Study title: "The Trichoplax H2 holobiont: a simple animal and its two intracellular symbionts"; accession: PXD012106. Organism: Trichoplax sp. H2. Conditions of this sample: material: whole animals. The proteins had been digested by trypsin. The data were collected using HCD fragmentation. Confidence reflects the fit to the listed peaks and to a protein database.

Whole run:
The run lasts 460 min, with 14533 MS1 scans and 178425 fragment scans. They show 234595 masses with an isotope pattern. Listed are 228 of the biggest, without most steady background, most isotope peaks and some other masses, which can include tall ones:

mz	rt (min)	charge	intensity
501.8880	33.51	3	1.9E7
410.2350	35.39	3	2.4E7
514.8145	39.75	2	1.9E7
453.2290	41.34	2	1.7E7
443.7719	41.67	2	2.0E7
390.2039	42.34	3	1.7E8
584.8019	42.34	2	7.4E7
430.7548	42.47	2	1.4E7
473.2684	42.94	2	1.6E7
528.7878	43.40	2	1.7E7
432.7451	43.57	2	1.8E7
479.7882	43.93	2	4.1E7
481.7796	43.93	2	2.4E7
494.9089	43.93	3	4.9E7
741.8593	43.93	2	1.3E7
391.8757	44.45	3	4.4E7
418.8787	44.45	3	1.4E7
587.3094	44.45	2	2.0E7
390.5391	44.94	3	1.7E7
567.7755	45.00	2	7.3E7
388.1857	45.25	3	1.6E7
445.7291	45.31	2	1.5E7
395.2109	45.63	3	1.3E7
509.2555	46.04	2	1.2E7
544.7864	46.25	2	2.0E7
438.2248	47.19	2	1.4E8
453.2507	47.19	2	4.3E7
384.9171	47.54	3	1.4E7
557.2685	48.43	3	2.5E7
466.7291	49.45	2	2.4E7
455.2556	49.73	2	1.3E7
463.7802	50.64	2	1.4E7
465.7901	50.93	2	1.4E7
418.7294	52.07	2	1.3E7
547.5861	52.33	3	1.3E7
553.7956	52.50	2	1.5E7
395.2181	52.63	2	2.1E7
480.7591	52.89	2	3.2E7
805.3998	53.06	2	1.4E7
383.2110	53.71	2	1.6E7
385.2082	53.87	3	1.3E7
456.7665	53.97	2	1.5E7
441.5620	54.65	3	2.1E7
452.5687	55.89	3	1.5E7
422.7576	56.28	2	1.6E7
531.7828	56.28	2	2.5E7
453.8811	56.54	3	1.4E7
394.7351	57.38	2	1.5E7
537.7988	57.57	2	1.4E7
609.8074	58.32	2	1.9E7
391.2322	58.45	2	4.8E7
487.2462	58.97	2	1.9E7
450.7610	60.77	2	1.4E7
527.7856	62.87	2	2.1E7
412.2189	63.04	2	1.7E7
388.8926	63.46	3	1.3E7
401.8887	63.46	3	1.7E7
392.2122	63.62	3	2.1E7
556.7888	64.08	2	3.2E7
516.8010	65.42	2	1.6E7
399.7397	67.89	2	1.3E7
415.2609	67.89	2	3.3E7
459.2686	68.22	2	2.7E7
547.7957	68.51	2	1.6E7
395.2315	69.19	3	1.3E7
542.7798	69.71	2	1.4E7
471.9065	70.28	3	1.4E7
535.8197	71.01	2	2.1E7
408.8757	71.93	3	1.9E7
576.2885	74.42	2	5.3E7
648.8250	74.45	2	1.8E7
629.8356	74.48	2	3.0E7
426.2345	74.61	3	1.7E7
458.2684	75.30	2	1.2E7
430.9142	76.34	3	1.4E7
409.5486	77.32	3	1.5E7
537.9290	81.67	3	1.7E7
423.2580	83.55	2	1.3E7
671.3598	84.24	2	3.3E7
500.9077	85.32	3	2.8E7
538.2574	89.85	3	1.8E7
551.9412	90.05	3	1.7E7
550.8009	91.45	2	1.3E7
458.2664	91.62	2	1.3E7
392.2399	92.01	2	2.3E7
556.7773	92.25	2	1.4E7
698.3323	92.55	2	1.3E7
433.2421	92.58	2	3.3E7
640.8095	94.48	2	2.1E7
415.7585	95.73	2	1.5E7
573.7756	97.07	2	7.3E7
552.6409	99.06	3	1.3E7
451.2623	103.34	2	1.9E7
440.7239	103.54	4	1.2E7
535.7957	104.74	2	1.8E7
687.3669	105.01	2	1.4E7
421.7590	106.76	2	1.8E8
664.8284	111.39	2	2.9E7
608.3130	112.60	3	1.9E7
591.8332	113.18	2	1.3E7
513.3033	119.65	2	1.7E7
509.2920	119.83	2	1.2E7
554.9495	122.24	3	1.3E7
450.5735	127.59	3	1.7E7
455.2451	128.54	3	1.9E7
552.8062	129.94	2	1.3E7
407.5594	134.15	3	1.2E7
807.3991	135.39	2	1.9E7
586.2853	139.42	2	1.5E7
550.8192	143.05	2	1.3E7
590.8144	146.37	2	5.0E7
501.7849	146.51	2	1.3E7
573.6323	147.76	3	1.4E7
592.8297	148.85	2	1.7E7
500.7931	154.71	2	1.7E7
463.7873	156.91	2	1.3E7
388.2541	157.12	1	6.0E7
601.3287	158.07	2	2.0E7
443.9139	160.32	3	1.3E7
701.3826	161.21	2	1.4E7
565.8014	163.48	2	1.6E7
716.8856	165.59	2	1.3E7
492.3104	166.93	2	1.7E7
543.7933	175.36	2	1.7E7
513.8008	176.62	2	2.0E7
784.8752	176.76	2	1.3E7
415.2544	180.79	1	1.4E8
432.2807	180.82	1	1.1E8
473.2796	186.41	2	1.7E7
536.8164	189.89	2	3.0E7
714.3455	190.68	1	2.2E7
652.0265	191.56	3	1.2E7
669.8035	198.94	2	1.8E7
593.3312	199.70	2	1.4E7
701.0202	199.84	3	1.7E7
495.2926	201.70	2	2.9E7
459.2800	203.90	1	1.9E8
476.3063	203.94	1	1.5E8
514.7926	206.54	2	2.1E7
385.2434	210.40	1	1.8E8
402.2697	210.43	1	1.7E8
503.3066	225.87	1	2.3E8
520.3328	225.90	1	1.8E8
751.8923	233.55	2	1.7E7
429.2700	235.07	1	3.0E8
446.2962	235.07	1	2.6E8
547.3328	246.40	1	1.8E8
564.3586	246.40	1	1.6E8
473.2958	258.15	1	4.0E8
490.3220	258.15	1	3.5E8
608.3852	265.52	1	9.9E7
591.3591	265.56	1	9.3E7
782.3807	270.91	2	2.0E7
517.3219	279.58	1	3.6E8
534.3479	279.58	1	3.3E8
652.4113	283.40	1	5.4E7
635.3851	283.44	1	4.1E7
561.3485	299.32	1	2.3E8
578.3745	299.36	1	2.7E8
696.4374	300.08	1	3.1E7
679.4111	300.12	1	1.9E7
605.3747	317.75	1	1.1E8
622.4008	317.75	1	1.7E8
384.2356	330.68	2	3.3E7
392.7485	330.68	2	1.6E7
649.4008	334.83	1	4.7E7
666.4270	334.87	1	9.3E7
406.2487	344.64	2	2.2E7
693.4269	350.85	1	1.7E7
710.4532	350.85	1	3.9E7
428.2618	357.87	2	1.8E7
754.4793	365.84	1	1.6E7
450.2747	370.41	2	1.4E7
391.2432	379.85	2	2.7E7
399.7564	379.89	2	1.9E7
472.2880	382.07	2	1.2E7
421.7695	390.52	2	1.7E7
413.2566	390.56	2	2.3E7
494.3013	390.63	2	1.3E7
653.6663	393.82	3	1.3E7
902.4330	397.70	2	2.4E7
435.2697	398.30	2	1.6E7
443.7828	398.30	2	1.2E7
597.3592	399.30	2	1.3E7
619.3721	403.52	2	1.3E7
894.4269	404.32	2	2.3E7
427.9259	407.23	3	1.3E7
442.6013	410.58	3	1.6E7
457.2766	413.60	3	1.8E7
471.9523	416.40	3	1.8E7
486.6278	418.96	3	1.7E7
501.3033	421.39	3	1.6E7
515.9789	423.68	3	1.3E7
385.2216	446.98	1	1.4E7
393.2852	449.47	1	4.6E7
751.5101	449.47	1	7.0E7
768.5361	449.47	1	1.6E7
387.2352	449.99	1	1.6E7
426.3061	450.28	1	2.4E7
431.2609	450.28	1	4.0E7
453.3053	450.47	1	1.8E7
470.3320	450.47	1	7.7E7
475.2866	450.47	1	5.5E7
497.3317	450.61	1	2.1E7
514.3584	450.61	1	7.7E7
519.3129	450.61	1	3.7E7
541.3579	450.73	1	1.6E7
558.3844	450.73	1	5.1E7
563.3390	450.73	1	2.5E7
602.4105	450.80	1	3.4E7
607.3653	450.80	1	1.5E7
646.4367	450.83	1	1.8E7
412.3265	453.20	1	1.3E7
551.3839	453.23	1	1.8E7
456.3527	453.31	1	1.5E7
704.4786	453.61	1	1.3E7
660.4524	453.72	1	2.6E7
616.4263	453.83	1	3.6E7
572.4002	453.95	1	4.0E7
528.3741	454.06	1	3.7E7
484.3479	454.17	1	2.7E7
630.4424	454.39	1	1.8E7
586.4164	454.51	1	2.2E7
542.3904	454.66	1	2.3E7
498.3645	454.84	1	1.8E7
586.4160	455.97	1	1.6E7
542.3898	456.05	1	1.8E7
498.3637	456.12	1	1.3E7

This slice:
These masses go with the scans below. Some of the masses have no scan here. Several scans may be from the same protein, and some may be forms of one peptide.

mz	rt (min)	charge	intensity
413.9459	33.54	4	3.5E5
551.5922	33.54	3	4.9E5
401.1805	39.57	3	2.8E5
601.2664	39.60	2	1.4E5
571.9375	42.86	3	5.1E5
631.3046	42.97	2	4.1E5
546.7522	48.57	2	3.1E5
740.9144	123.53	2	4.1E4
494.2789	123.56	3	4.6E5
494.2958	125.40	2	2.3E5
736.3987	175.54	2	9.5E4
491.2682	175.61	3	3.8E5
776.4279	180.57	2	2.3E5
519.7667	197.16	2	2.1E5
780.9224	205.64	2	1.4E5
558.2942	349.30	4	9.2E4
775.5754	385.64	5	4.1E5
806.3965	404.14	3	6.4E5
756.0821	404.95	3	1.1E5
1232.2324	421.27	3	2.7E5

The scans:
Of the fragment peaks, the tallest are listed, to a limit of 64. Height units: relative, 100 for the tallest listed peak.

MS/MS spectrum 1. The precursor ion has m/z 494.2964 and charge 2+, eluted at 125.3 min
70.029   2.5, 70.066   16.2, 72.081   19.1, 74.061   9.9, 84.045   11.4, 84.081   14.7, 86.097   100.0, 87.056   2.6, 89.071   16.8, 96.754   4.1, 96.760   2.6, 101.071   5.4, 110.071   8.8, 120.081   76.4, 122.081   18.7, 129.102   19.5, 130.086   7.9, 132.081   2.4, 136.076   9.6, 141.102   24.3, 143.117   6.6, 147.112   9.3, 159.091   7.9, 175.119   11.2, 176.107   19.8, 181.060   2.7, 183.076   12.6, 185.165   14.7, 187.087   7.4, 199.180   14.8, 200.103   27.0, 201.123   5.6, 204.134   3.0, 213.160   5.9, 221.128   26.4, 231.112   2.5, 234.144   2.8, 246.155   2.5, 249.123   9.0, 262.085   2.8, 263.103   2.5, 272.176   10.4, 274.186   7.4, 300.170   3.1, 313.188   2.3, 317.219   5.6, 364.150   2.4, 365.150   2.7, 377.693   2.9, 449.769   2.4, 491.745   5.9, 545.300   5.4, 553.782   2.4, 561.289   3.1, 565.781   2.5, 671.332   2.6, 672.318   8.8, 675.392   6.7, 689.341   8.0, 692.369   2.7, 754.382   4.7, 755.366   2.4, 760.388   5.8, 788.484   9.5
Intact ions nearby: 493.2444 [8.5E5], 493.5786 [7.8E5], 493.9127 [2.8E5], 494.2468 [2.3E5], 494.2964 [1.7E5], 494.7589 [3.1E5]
Leading candidate: AQLLQSLSK [very likely]
Peak annotations: immonium L/I = 86.097 | b2 = 200.103 | y1-18 = 129.102 | immonium K-17 = 84.081 | b2-17 = 183.076 | immonium Q-17 = 84.045 | y7 = 788.484 | y1 = 147.112 | y1-17 = 130.086 | y6 = 675.392 | immonium Q = 101.071 | y2 = 234.144 | y8-18(2+) = 449.769 | b3 = 313.188

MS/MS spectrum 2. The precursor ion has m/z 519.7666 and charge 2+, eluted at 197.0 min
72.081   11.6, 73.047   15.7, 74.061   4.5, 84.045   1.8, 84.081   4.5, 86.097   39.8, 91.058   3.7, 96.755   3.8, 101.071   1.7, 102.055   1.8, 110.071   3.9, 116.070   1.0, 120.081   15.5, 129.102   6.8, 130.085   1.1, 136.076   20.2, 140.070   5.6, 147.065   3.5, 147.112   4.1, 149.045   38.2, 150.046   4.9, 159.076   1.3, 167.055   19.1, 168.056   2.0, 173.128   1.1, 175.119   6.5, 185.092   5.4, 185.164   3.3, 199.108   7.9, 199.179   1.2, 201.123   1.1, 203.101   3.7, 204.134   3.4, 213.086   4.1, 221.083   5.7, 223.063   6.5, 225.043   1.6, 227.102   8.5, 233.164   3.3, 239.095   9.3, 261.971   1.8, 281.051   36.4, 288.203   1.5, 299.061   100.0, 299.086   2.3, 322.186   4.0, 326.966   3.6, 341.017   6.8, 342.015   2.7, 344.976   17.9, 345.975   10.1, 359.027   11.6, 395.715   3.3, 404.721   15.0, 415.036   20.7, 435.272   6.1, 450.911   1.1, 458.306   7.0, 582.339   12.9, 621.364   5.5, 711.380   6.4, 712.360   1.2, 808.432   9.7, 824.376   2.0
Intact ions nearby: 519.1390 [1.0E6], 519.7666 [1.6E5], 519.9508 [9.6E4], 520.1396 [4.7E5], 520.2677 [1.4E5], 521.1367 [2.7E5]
Leading candidate: ETPEFIFR [near certain]
Peak annotations: immonium L/I = 86.097 | immonium F = 120.081 | y6(2+) = 404.721 | y4 = 582.339 | y6 = 808.432 | y1 = 175.119 | y5 = 711.380 | y3 = 435.272 | immonium T = 74.061 | b2-18 = 213.086 | y2 = 322.186 | a2 = 203.101 | y6-18(2+) = 395.715 | a1 = 102.055 | immonium E-18 = 84.045

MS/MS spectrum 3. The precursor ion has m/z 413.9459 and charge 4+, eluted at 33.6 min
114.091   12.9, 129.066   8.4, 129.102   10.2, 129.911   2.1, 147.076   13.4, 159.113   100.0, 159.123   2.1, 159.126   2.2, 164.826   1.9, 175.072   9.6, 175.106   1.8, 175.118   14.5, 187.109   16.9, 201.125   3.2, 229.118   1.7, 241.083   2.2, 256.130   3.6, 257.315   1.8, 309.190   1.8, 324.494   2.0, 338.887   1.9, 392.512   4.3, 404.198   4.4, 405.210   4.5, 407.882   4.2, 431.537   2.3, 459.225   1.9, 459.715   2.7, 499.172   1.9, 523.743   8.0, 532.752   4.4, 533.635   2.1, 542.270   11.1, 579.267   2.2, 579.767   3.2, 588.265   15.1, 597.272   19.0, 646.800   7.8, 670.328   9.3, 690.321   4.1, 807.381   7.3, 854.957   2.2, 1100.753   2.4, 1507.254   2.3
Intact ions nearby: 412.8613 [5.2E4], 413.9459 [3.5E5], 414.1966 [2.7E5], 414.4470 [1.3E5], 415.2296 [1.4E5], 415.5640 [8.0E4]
Leading candidate: SVSSVEEQHQHTER [near certain]
Peak annotations: a2 = 159.113 | y9(2+) = 597.272 | b2 = 187.109 | y9-18(2+) = 588.265 | y1 = 175.118 | internal SS-28 = 147.076 | y4 = 542.270 | internal SS = 175.072 | y5 = 670.328 | y8-18(2+) = 523.743 | y10(2+) = 646.800 | y6 = 807.381 | y3 = 405.210 | y6(2+) = 404.198 | y8(2+) = 532.752 | y11(2+) = 690.321 | b3-18 = 256.130 | internal VE-28 = 201.125 | y7-17(2+) = 459.715 | y10(3+) = 431.537 | y7-18(2+) = 459.225 | internal VE = 229.118

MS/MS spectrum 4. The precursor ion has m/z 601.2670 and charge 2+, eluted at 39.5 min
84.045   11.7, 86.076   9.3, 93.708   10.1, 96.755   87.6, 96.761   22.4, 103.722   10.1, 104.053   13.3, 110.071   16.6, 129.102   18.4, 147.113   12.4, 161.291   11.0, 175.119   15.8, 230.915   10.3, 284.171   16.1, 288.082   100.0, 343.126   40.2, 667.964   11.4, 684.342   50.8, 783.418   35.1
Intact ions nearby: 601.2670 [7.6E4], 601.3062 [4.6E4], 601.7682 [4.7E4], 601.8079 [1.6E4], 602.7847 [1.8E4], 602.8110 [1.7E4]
Leading candidate: GDDMVNAGASHK [very likely]
Peak annotations: b3 = 288.082 | y7 = 684.342 | y8 = 783.418 | y1-18 = 129.102 | immonium H = 110.071 | y2 = 284.171 | immonium M = 104.053 | y1 = 147.113

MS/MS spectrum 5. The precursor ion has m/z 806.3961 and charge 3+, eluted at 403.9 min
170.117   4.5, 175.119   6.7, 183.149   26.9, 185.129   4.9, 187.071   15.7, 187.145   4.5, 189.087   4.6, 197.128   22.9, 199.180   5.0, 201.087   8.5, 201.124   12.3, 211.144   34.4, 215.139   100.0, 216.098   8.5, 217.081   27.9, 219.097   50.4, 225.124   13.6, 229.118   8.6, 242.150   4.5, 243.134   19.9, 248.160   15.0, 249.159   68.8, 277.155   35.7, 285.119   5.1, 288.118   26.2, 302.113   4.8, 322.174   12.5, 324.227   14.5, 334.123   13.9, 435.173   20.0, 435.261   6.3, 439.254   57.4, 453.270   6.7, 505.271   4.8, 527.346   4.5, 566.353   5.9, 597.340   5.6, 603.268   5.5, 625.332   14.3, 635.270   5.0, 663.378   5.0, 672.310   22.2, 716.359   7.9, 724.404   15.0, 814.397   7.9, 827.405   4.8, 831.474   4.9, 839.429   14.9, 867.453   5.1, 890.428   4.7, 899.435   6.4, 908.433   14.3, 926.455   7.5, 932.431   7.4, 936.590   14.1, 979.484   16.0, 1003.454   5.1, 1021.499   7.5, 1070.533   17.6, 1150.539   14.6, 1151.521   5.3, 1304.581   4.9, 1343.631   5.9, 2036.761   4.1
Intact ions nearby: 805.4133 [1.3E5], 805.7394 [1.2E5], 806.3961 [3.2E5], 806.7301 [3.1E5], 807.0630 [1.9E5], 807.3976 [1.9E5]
Leading candidate: EIPLLDWVDSVSGDKNTITDAE [very likely]
Peak annotations: a2 = 215.139 | internal PLLD = 439.254 | y2 = 219.097 | internal TDA = 288.118 | y4 = 435.173 | b2 = 243.134 | internal PLLDWV = 724.404 | y11 = 1150.539 | internal IPL = 324.227 | internal PLLDW = 625.332 | y3 = 334.123 | b2-18 = 225.124 | b3-18 = 322.174 | y2-18 = 201.087 | b17-18(2+) = 926.455 | b4 = 453.270 | b4-18 = 435.261 | b5 = 566.353 | b7 = 867.453 | b6-18 = 663.378

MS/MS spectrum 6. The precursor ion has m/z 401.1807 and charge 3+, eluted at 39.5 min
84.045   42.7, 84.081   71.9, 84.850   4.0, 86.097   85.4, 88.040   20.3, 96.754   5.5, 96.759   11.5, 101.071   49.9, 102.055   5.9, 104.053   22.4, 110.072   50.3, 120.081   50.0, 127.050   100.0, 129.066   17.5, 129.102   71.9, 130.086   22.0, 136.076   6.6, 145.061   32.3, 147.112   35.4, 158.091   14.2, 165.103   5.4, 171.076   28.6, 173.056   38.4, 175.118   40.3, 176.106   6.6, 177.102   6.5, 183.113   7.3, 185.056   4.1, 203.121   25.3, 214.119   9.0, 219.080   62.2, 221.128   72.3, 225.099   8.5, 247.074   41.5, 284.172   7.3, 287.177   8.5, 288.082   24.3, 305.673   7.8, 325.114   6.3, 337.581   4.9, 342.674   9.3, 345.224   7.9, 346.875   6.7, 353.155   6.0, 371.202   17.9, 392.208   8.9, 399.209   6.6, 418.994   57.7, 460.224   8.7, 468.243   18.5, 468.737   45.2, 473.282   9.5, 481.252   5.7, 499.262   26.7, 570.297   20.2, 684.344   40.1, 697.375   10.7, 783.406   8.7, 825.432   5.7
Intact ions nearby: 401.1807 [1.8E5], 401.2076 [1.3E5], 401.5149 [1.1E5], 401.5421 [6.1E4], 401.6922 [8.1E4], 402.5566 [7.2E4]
The same neutral mass as scan 4, in a different charge state and at about the same time. Recurring here: that scan's b3, y1, y2, y7 and y8.
Leading candidate: GDDMVNAGASHK [near certain]
Peak annotations: immonium K-17 = 84.081 | y1-18 = 129.102 | immonium H = 110.072 | y7 = 684.344 | b2 = 173.056 | y1 = 147.112 | a2 = 145.061 | y5 = 499.262 | b3 = 288.082 | immonium M = 104.053 | y1-17 = 130.086 | immonium D = 88.040 | y6 = 570.297 | y3 = 371.202 | y7(2+) = 342.674 | y8(2+) = 392.208 | y8 = 783.406 | y2 = 284.172 | y3-18(2+) = 177.102 | internal GASH = 353.155 | y5-18 = 481.252
Probably mixed in: TFQQSHQVAR (3+, m/z 401.21): y1 = 175.118 | y3 = 345.224 | y4 = 473.282 | y6 = 697.375 | y7 = 825.432

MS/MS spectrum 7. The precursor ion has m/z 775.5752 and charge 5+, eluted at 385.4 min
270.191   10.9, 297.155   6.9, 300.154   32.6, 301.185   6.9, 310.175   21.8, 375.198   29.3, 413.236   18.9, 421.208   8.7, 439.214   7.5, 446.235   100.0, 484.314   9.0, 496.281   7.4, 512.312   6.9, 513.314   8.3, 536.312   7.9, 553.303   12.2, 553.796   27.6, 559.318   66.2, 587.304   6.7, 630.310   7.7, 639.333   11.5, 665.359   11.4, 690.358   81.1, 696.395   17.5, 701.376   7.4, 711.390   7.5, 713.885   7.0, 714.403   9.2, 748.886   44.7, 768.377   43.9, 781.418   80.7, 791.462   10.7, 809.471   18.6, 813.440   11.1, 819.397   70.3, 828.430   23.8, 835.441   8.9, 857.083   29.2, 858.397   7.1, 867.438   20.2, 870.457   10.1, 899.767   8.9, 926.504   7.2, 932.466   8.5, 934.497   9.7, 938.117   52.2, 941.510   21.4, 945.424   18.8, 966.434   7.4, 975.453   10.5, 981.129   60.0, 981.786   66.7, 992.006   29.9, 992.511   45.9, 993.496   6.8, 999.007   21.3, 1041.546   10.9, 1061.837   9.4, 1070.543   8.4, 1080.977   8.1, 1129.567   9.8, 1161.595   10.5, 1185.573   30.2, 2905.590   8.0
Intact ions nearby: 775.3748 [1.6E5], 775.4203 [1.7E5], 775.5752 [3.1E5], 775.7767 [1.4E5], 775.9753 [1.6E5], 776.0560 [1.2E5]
Leading candidate: LRPGEIDPNPENKPARPDPIDMDEDEIEMLAEAR as its M+1 isotope [very likely]
Peak annotations: y4 = 446.235 | y6 = 690.358 | b7 = 781.418 | y7 = 819.397 | y5 = 559.318 | b26(3+) = 981.129 | b25(3+) = 938.117 | b9 = 992.511 | internal GEI = 300.154 | y3 = 375.198 | b17(2+) = 941.510 | b18(2+) = 999.007 | b5 = 553.303 | b2 = 270.191 | b21(2+) = 1161.595 | b28(3+) = 1061.837 | b24(3+) = 899.767

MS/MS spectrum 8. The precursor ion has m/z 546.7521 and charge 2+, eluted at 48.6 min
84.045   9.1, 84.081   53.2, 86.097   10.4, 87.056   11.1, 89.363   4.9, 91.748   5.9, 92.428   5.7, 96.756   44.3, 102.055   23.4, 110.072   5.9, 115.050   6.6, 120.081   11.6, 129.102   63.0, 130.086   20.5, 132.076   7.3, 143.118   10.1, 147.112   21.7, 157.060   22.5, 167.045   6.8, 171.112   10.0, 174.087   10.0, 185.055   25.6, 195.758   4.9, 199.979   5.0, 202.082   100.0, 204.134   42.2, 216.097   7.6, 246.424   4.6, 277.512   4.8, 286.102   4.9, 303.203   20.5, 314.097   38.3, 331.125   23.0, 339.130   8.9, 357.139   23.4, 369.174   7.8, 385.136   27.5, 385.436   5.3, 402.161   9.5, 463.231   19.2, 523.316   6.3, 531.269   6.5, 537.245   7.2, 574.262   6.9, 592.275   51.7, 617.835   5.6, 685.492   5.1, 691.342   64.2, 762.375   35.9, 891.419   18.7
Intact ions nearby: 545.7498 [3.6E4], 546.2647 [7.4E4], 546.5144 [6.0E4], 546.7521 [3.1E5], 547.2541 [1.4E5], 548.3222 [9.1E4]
Leading candidate: SNEAVEC(cam)VGK [near certain]
Peak annotations: b2 = 202.082 | y6 = 691.342 | y1-18 = 129.102 | immonium K-17 = 84.081 | y5 = 592.275 | y2 = 204.134 | b3-17 = 314.097 | y7 = 762.375 | b4-17 = 385.136 | b2-17 = 185.055 | immonium E = 102.055 | b3 = 331.125 | y1 = 147.112 | y1-17 = 130.086 | y3 = 303.203 | y4 = 463.231 | y8 = 891.419 | immonium N = 87.056 | internal AV-28 = 143.118 | internal AV = 171.112 | a2 = 174.087 | b4 = 402.161 | immonium E-18 = 84.045 | y5-18 = 574.262

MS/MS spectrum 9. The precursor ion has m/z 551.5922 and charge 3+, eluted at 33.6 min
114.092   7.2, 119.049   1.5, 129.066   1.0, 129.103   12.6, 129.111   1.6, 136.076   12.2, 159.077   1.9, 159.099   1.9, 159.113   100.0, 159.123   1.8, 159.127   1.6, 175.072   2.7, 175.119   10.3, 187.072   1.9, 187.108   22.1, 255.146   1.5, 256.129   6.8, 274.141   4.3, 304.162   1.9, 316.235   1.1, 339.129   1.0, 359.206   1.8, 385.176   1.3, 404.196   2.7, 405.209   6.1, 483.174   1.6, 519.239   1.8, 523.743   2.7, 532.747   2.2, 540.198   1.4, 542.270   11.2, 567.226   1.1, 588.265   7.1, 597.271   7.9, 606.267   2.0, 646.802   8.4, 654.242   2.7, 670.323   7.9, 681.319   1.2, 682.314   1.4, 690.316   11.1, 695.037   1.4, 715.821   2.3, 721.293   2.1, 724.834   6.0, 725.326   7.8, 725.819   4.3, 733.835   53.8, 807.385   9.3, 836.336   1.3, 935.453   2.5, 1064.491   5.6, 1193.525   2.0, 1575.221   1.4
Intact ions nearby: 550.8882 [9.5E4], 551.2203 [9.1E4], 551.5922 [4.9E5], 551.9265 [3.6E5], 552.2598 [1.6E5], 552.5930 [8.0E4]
The same neutral mass as scan 3, in a different charge state and at about the same time. Recurring here: that scan's y4, y5, y6, y6(2+), y8(2+), y9(2+), y10(2+) and y11(2+).
Leading candidate: SVSSVEEQHQHTER [near certain]
Peak annotations: a2 = 159.113 | y12(2+) = 733.835 | b2 = 187.108 | y4 = 542.270 | y11(2+) = 690.316 | y1 = 175.119 | y6 = 807.385 | y10(2+) = 646.802 | y9(2+) = 597.271 | y5 = 670.323 | y12-17(2+) = 725.326 | y9-18(2+) = 588.265 | b3-18 = 256.129 | y3 = 405.209 | y12-18(2+) = 724.834 | y8 = 1064.491 | b3 = 274.141 | internal SS = 175.072 | y8-18(2+) = 523.743 | y6(2+) = 404.196 | y7 = 935.453 | y8(2+) = 532.747 | y9 = 1193.525 | y2 = 304.162 | y11-18(2+) = 681.319

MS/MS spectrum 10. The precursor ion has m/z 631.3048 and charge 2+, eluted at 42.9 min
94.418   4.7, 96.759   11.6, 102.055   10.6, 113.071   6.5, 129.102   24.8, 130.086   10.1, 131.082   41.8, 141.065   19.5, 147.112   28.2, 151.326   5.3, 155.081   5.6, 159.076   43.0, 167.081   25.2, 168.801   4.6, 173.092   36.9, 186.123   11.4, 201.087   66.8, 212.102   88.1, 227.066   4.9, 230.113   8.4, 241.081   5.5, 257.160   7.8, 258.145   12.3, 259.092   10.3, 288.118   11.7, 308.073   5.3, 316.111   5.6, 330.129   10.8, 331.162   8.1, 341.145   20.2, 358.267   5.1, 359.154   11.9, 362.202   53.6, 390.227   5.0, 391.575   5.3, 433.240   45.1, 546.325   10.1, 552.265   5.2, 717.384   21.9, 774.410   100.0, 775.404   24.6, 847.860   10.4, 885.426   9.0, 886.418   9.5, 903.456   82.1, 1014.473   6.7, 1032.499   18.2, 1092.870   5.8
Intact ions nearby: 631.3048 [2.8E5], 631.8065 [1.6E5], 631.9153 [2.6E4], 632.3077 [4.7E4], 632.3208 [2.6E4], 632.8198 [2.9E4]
Leading candidate: ASAEEGGNIASQK [near certain]
Peak annotations: y8 = 774.410 | b3-18 = 212.102 | y9 = 903.456 | internal AE = 201.087 | y3 = 362.202 | y4 = 433.240 | b2 = 159.076 | a2 = 131.082 | internal AE-28 = 173.092 | y1 = 147.112 | y1-18 = 129.102 | y7 = 717.384 | b4-18 = 341.145 | b2-18 = 141.065 | y10 = 1032.499 | y2-17 = 258.145 | b4 = 359.154 | internal SAE = 288.118 | internal AEE = 330.129 | immonium E = 102.055 | internal EE = 259.092 | y5 = 546.325 | y1-17 = 130.086 | y9-17 = 886.418 | y9-18 = 885.426 | b3 = 230.113 | a4 = 331.162 | y2-18 = 257.160 | y10-18 = 1014.473 | internal EEG = 316.111 | internal EE-18 = 241.081 | y11(2+) = 552.265

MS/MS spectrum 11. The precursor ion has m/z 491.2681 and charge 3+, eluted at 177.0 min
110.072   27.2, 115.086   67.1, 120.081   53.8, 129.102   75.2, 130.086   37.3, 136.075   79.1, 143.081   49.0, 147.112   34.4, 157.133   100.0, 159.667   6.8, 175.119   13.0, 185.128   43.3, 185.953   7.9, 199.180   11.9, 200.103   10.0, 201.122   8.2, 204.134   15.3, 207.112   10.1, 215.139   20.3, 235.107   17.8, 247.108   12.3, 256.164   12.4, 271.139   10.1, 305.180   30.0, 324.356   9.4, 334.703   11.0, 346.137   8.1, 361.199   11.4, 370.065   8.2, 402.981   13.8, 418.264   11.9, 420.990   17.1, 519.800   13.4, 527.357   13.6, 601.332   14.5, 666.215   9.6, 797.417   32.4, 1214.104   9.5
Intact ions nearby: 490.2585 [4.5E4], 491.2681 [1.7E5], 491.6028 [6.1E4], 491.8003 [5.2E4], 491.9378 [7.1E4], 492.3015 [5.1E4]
Leading candidate: AAQYAAIDHIITGK [near certain]
Peak annotations: internal AI-28 = 157.133 | immonium Y = 136.075 | y1-18 = 129.102 | a2 = 115.086 | b2 = 143.081 | internal AI = 185.128 | y1-17 = 130.086 | y1 = 147.112 | y3 = 305.180 | immonium H = 110.072 | internal IT = 215.139 | internal YA = 235.107 | y2 = 204.134 | y11(2+) = 601.332 | y10(2+) = 519.800 | internal AAI = 256.164 | y4 = 418.264 | y6(2+) = 334.703 | internal YA-28 = 207.112 | b3 = 271.139 | internal AQ = 200.103 | y4-17(2+) = 201.122

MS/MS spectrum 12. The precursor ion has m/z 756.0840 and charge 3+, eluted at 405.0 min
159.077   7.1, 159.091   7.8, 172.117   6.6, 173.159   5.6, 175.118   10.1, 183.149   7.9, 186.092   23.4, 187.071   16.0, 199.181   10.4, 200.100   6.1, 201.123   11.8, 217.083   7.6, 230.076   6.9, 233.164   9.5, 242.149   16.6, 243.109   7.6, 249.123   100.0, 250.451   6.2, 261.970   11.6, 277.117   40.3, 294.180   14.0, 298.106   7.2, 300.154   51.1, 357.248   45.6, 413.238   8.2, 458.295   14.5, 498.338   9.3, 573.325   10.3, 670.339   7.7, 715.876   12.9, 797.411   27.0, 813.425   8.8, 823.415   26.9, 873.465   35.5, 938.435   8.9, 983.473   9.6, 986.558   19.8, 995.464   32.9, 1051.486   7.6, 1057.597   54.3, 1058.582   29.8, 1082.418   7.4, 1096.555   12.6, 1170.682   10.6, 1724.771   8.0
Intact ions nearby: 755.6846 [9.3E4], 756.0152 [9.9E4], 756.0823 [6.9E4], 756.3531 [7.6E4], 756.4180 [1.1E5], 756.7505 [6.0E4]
Leading candidate: DAILQEAQNLIALSNVDTPLK [near certain]
Peak annotations: y10 = 1057.597 | b3 = 300.154 | y3 = 357.248 | y8 = 873.465 | y9 = 986.558 | b2 = 187.071 | y4 = 458.295 | b10 = 1096.555 | y11 = 1170.682 | y5 = 573.325 | b9 = 983.473 | b4 = 413.238 | b6 = 670.339 | a2 = 159.077

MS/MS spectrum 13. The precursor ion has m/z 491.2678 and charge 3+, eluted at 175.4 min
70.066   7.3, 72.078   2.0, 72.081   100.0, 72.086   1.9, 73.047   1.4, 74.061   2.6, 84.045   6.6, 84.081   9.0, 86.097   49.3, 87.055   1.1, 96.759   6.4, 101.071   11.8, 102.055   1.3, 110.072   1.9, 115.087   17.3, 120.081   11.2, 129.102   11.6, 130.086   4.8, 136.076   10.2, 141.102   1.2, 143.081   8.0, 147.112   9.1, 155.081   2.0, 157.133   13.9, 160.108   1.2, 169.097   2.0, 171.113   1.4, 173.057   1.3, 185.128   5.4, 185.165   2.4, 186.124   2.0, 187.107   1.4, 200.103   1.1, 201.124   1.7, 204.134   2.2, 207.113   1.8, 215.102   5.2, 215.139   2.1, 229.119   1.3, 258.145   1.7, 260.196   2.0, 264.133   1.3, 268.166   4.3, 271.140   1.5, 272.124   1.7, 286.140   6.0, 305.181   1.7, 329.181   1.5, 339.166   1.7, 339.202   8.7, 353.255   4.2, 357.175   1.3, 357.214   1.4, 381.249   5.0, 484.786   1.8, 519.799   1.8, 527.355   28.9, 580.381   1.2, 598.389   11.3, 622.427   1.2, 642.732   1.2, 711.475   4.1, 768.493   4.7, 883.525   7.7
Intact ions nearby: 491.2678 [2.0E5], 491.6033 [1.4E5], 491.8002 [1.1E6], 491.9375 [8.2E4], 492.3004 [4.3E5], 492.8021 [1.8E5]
The same precursor as scan 11, but 2 min earlier. Shared peaks include that scan's b2, b3, y1, y2, y3 and y10(2+).
Leading candidate: AAQYAAIDHIITGK [very likely]
Peak annotations: immonium L/I = 86.097 | a2 = 115.087 | immonium Q = 101.071 | y1-18 = 129.102 | immonium Y = 136.076 | y1 = 147.112 | immonium K-17 = 84.081 | b2 = 143.081 | immonium Q-17 = 84.045 | y1-17 = 130.086 | y1(2+) = 74.061 | y2 = 204.134 | y2-18 = 186.124 | immonium H = 110.072 | y10(2+) = 519.799 | y4-17(2+) = 201.124 | y3 = 305.181 | b3 = 271.140 | y2-17 = 187.107

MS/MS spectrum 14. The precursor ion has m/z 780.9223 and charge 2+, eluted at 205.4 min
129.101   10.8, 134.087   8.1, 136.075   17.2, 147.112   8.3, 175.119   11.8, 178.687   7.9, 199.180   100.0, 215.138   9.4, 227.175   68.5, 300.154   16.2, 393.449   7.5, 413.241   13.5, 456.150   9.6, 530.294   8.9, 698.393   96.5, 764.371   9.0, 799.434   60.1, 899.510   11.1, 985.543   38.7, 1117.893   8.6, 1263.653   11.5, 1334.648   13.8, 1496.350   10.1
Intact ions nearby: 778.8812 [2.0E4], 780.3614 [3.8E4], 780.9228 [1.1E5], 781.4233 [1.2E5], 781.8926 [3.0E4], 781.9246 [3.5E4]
Leading candidate: LLADYSVTPGAGGALR [very likely]
Peak annotations: a2 = 199.180 | y8 = 698.393 | b2 = 227.175 | y9 = 799.434 | y11 = 985.543 | immonium Y = 136.075 | internal LAD = 300.154 | y14 = 1334.648 | b4 = 413.241 | y1 = 175.119 | y13 = 1263.653

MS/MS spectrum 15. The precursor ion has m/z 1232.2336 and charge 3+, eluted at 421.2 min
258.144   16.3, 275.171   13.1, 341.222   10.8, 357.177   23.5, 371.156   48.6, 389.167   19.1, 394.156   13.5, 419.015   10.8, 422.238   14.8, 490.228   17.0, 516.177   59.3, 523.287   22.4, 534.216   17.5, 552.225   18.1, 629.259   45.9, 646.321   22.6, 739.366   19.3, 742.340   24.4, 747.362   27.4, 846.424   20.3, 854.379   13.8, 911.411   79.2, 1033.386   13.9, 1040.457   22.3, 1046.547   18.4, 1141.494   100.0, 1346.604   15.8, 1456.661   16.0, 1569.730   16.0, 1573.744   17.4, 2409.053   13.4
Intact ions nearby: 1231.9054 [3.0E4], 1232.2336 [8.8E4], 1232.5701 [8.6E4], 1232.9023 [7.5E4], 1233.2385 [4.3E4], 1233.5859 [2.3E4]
Leading candidate: SATEYPGFDTSEEGALIENLLDSITEGDSETFQK as its M+1 isotope [very likely]
Peak annotations: y10 = 1141.494 | y8 = 911.411 | b4-18 = 371.156 | internal IEN = 357.177 | y4 = 523.287 | y9 = 1040.457 | y6 = 739.366 | b4 = 389.167 | b5 = 552.225 | b5-18 = 534.216 | y2-17 = 258.144 | y13 = 1456.661 | y14 = 1569.730 | y3 = 422.238 | y7 = 854.379 | y2 = 275.171

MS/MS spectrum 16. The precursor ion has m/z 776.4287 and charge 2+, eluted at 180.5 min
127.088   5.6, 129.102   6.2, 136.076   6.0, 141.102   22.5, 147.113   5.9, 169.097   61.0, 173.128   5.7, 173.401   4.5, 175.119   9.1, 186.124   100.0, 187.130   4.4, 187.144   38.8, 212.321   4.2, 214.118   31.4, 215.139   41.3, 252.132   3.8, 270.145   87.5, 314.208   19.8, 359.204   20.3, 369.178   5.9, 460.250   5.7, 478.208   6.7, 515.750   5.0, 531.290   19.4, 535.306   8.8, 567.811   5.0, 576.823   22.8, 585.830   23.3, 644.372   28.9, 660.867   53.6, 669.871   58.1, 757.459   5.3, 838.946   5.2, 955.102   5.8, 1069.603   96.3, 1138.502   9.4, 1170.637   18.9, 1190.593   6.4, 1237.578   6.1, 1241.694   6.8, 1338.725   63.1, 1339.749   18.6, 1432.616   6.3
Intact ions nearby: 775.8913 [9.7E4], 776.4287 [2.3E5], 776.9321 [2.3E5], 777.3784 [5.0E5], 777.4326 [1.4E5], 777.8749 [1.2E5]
Leading candidate: NVPATPNTLLATPSR [near certain]
Peak annotations: a2 = 186.124 | y10 = 1069.603 | internal PAT = 270.145 | y13 = 1338.725 | internal PA = 169.097 | y13(2+) = 669.871 | y13-18(2+) = 660.867 | internal TL = 215.139 | internal TL-28 = 187.144 | b2 = 214.118 | y6 = 644.372 | y11(2+) = 585.830 | y11-18(2+) = 576.823 | internal PA-28 = 141.102 | y3 = 359.204 | y5 = 531.290 | y11 = 1170.637 | y1 = 175.119 | y10(2+) = 535.306 | y12 = 1241.694 | y4 = 460.250 | y7 = 757.459

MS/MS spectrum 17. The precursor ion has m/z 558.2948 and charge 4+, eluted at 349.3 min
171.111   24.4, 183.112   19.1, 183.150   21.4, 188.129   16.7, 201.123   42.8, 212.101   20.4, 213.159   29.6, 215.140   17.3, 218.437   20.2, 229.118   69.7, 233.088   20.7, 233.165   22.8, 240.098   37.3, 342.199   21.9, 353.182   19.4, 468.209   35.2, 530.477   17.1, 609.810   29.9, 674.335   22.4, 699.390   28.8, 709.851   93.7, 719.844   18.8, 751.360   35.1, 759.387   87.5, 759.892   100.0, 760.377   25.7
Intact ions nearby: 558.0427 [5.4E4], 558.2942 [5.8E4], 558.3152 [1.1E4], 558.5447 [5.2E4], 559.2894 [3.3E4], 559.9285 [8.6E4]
Leading candidate: unknown

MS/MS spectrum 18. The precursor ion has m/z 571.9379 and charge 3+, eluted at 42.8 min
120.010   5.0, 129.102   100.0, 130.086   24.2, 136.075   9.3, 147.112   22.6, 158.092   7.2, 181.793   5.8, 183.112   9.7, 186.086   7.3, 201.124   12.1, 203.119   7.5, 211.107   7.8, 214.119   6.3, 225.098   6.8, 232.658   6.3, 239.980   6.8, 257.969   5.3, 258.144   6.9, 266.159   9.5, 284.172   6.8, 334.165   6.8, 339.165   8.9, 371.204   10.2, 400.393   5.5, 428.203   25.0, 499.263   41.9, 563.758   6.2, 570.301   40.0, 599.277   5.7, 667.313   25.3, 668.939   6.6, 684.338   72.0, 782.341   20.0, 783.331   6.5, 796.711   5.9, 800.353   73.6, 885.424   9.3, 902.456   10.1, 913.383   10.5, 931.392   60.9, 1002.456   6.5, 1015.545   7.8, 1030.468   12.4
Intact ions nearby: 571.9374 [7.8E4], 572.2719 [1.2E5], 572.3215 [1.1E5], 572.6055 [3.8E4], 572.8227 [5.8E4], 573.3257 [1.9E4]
Relative to scan 6, this peptide measures about 512.27 Da heavier. Shared peaks include that scan's y1, y2, y3, y5 and y7. Moved by the same mass: scan 6's b3 to 800.353 (b7 here).
Leading candidate: EVQRGDDMVNAGASHK [near certain]
Peak annotations: y1-18 = 129.102 | b7 = 800.353 | y7 = 684.338 | b8 = 931.392 | y5 = 499.263 | b5 = 570.301 | b6-18 = 667.313 | y1-17 = 130.086 | y1 = 147.112 | b7-18 = 782.341 | b9 = 1030.468 | a2 = 201.124 | b8-18 = 913.383 | y3 = 371.204 | y2-18 = 266.159 | b3-18 = 339.165 | b2-18 = 211.107 | internal NA = 186.086 | internal NA-28 = 158.092 | y2 = 284.172 | internal SH = 225.098 | b6-18(2+) = 334.165 | b7-17 = 783.331 | internal VN = 214.119 | b10-18(2+) = 563.758 | b11-18(2+) = 599.277

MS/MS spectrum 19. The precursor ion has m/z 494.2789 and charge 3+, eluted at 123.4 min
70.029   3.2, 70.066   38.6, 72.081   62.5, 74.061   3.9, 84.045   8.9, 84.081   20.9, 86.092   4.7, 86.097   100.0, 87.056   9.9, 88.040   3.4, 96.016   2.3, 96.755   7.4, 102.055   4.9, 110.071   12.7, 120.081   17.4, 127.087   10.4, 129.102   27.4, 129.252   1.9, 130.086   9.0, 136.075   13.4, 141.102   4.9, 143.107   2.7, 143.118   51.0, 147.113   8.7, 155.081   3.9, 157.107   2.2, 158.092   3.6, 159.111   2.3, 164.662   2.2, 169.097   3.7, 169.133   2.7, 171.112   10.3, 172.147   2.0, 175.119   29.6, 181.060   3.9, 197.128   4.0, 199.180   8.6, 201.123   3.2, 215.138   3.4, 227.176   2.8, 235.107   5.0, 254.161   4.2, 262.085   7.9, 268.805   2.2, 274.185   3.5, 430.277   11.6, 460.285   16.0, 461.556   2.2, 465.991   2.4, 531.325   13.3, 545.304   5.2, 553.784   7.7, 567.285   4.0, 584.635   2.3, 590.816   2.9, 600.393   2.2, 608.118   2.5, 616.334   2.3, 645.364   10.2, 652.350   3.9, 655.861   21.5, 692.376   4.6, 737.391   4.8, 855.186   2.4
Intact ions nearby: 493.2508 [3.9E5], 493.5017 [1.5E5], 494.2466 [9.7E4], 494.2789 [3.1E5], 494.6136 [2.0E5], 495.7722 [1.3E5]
Leading candidate: GLPRPSEVNASVVR [near certain]
Peak annotations: immonium L/I = 86.097 | immonium V = 72.081 | a2 = 143.118 | immonium P = 70.066 | y1 = 175.119 | y12(2+) = 655.861 | y4 = 460.285 | y5 = 531.325 | b2 = 171.112 | y6 = 645.364 | immonium N = 87.056 | immonium E-18 = 84.045 | immonium E = 102.055 | b7 = 737.391 | internal PR = 254.161 | internal PRPSE = 567.285 | y1-17 = 158.092 | y2 = 274.185 | y1-18 = 157.107

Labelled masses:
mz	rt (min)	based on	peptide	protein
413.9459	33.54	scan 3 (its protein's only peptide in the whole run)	SVSSVEEQHQHTER	Clusterin-associated protein 1 (B3RPP2) (rests on one peptide)
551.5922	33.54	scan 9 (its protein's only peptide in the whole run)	SVSSVEEQHQHTER	Clusterin-associated protein 1 (B3RPP2) (rests on one peptide)
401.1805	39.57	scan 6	GDDMVNAGASHK	DUF2452 domain-containing protein (B3RZE1)
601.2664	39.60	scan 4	GDDMVNAGASHK	DUF2452 domain-containing protein (B3RZE1)
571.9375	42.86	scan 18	EVQRGDDMVNAGASHK	DUF2452 domain-containing protein (B3RZE1)
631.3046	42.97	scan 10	ASAEEGGNIASQK	Uncharacterized protein (B3RX31)
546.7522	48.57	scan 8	SNEAVEC(cam)VGK	Gamma-soluble NSF attachment protein (B3RVG3)
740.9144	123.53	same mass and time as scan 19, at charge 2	GLPRPSEVNASVVR	Uncharacterized protein (B3RX31)
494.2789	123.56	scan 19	GLPRPSEVNASVVR	Uncharacterized protein (B3RX31)
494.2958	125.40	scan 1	AQLLQSLSK	Uncharacterized protein (B3RX31)
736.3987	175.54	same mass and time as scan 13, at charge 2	AAQYAAIDHIITGK	DUF2452 domain-containing protein (B3RZE1)
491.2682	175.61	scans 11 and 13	AAQYAAIDHIITGK	DUF2452 domain-containing protein (B3RZE1)
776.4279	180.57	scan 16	NVPATPNTLLATPSR	Uncharacterized protein (B3RX31)
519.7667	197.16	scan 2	ETPEFIFR	Uncharacterized protein (B3RPJ2)
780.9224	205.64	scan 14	LLADYSVTPGAGGALR	Uncharacterized protein (B3RX31)
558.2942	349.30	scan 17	unlabelled	-
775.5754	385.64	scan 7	LRPGEIDPNPENKPARPDPIDMDEDEIEMLAEAR as its M+1 isotope	Uncharacterized protein (B3RX31)
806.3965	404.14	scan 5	EIPLLDWVDSVSGDKNTITDAE	DUF2452 domain-containing protein (B3RZE1)
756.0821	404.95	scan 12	DAILQEAQNLIALSNVDTPLK	Uncharacterized protein (B3RX31)
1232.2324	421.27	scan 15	SATEYPGFDTSEEGALIENLLDSITEGDSETFQK as its M+1 isotope	Gamma-soluble NSF attachment protein (B3RVG3)

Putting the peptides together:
- Scans 1, 7, 10, 12, 14, 16 and 19: 7 peptides of Uncharacterized protein (TRIADDRAFT_37778, B3RX31, Trichoplax adhaerens). These scans cover residues 121-154, 320-348, 357-377, 397-411, 463-471 and 531-544 of its 771 residues.
- Scans 4, 5, 6, 11, 13 and 18: 4 peptides of DUF2452 domain-containing protein (TRIADDRAFT_36122, B3RZE1, Trichoplax adhaerens). These scans cover residues 22-37, 130-143 and 145-166 of its 166 residues.
- Scans 8 and 15: 2 peptides of Gamma-soluble NSF attachment protein (TRIADDRAFT_55641, B3RVG3, Trichoplax adhaerens). These scans cover residues 120-129 and 189-222 of its 277 residues.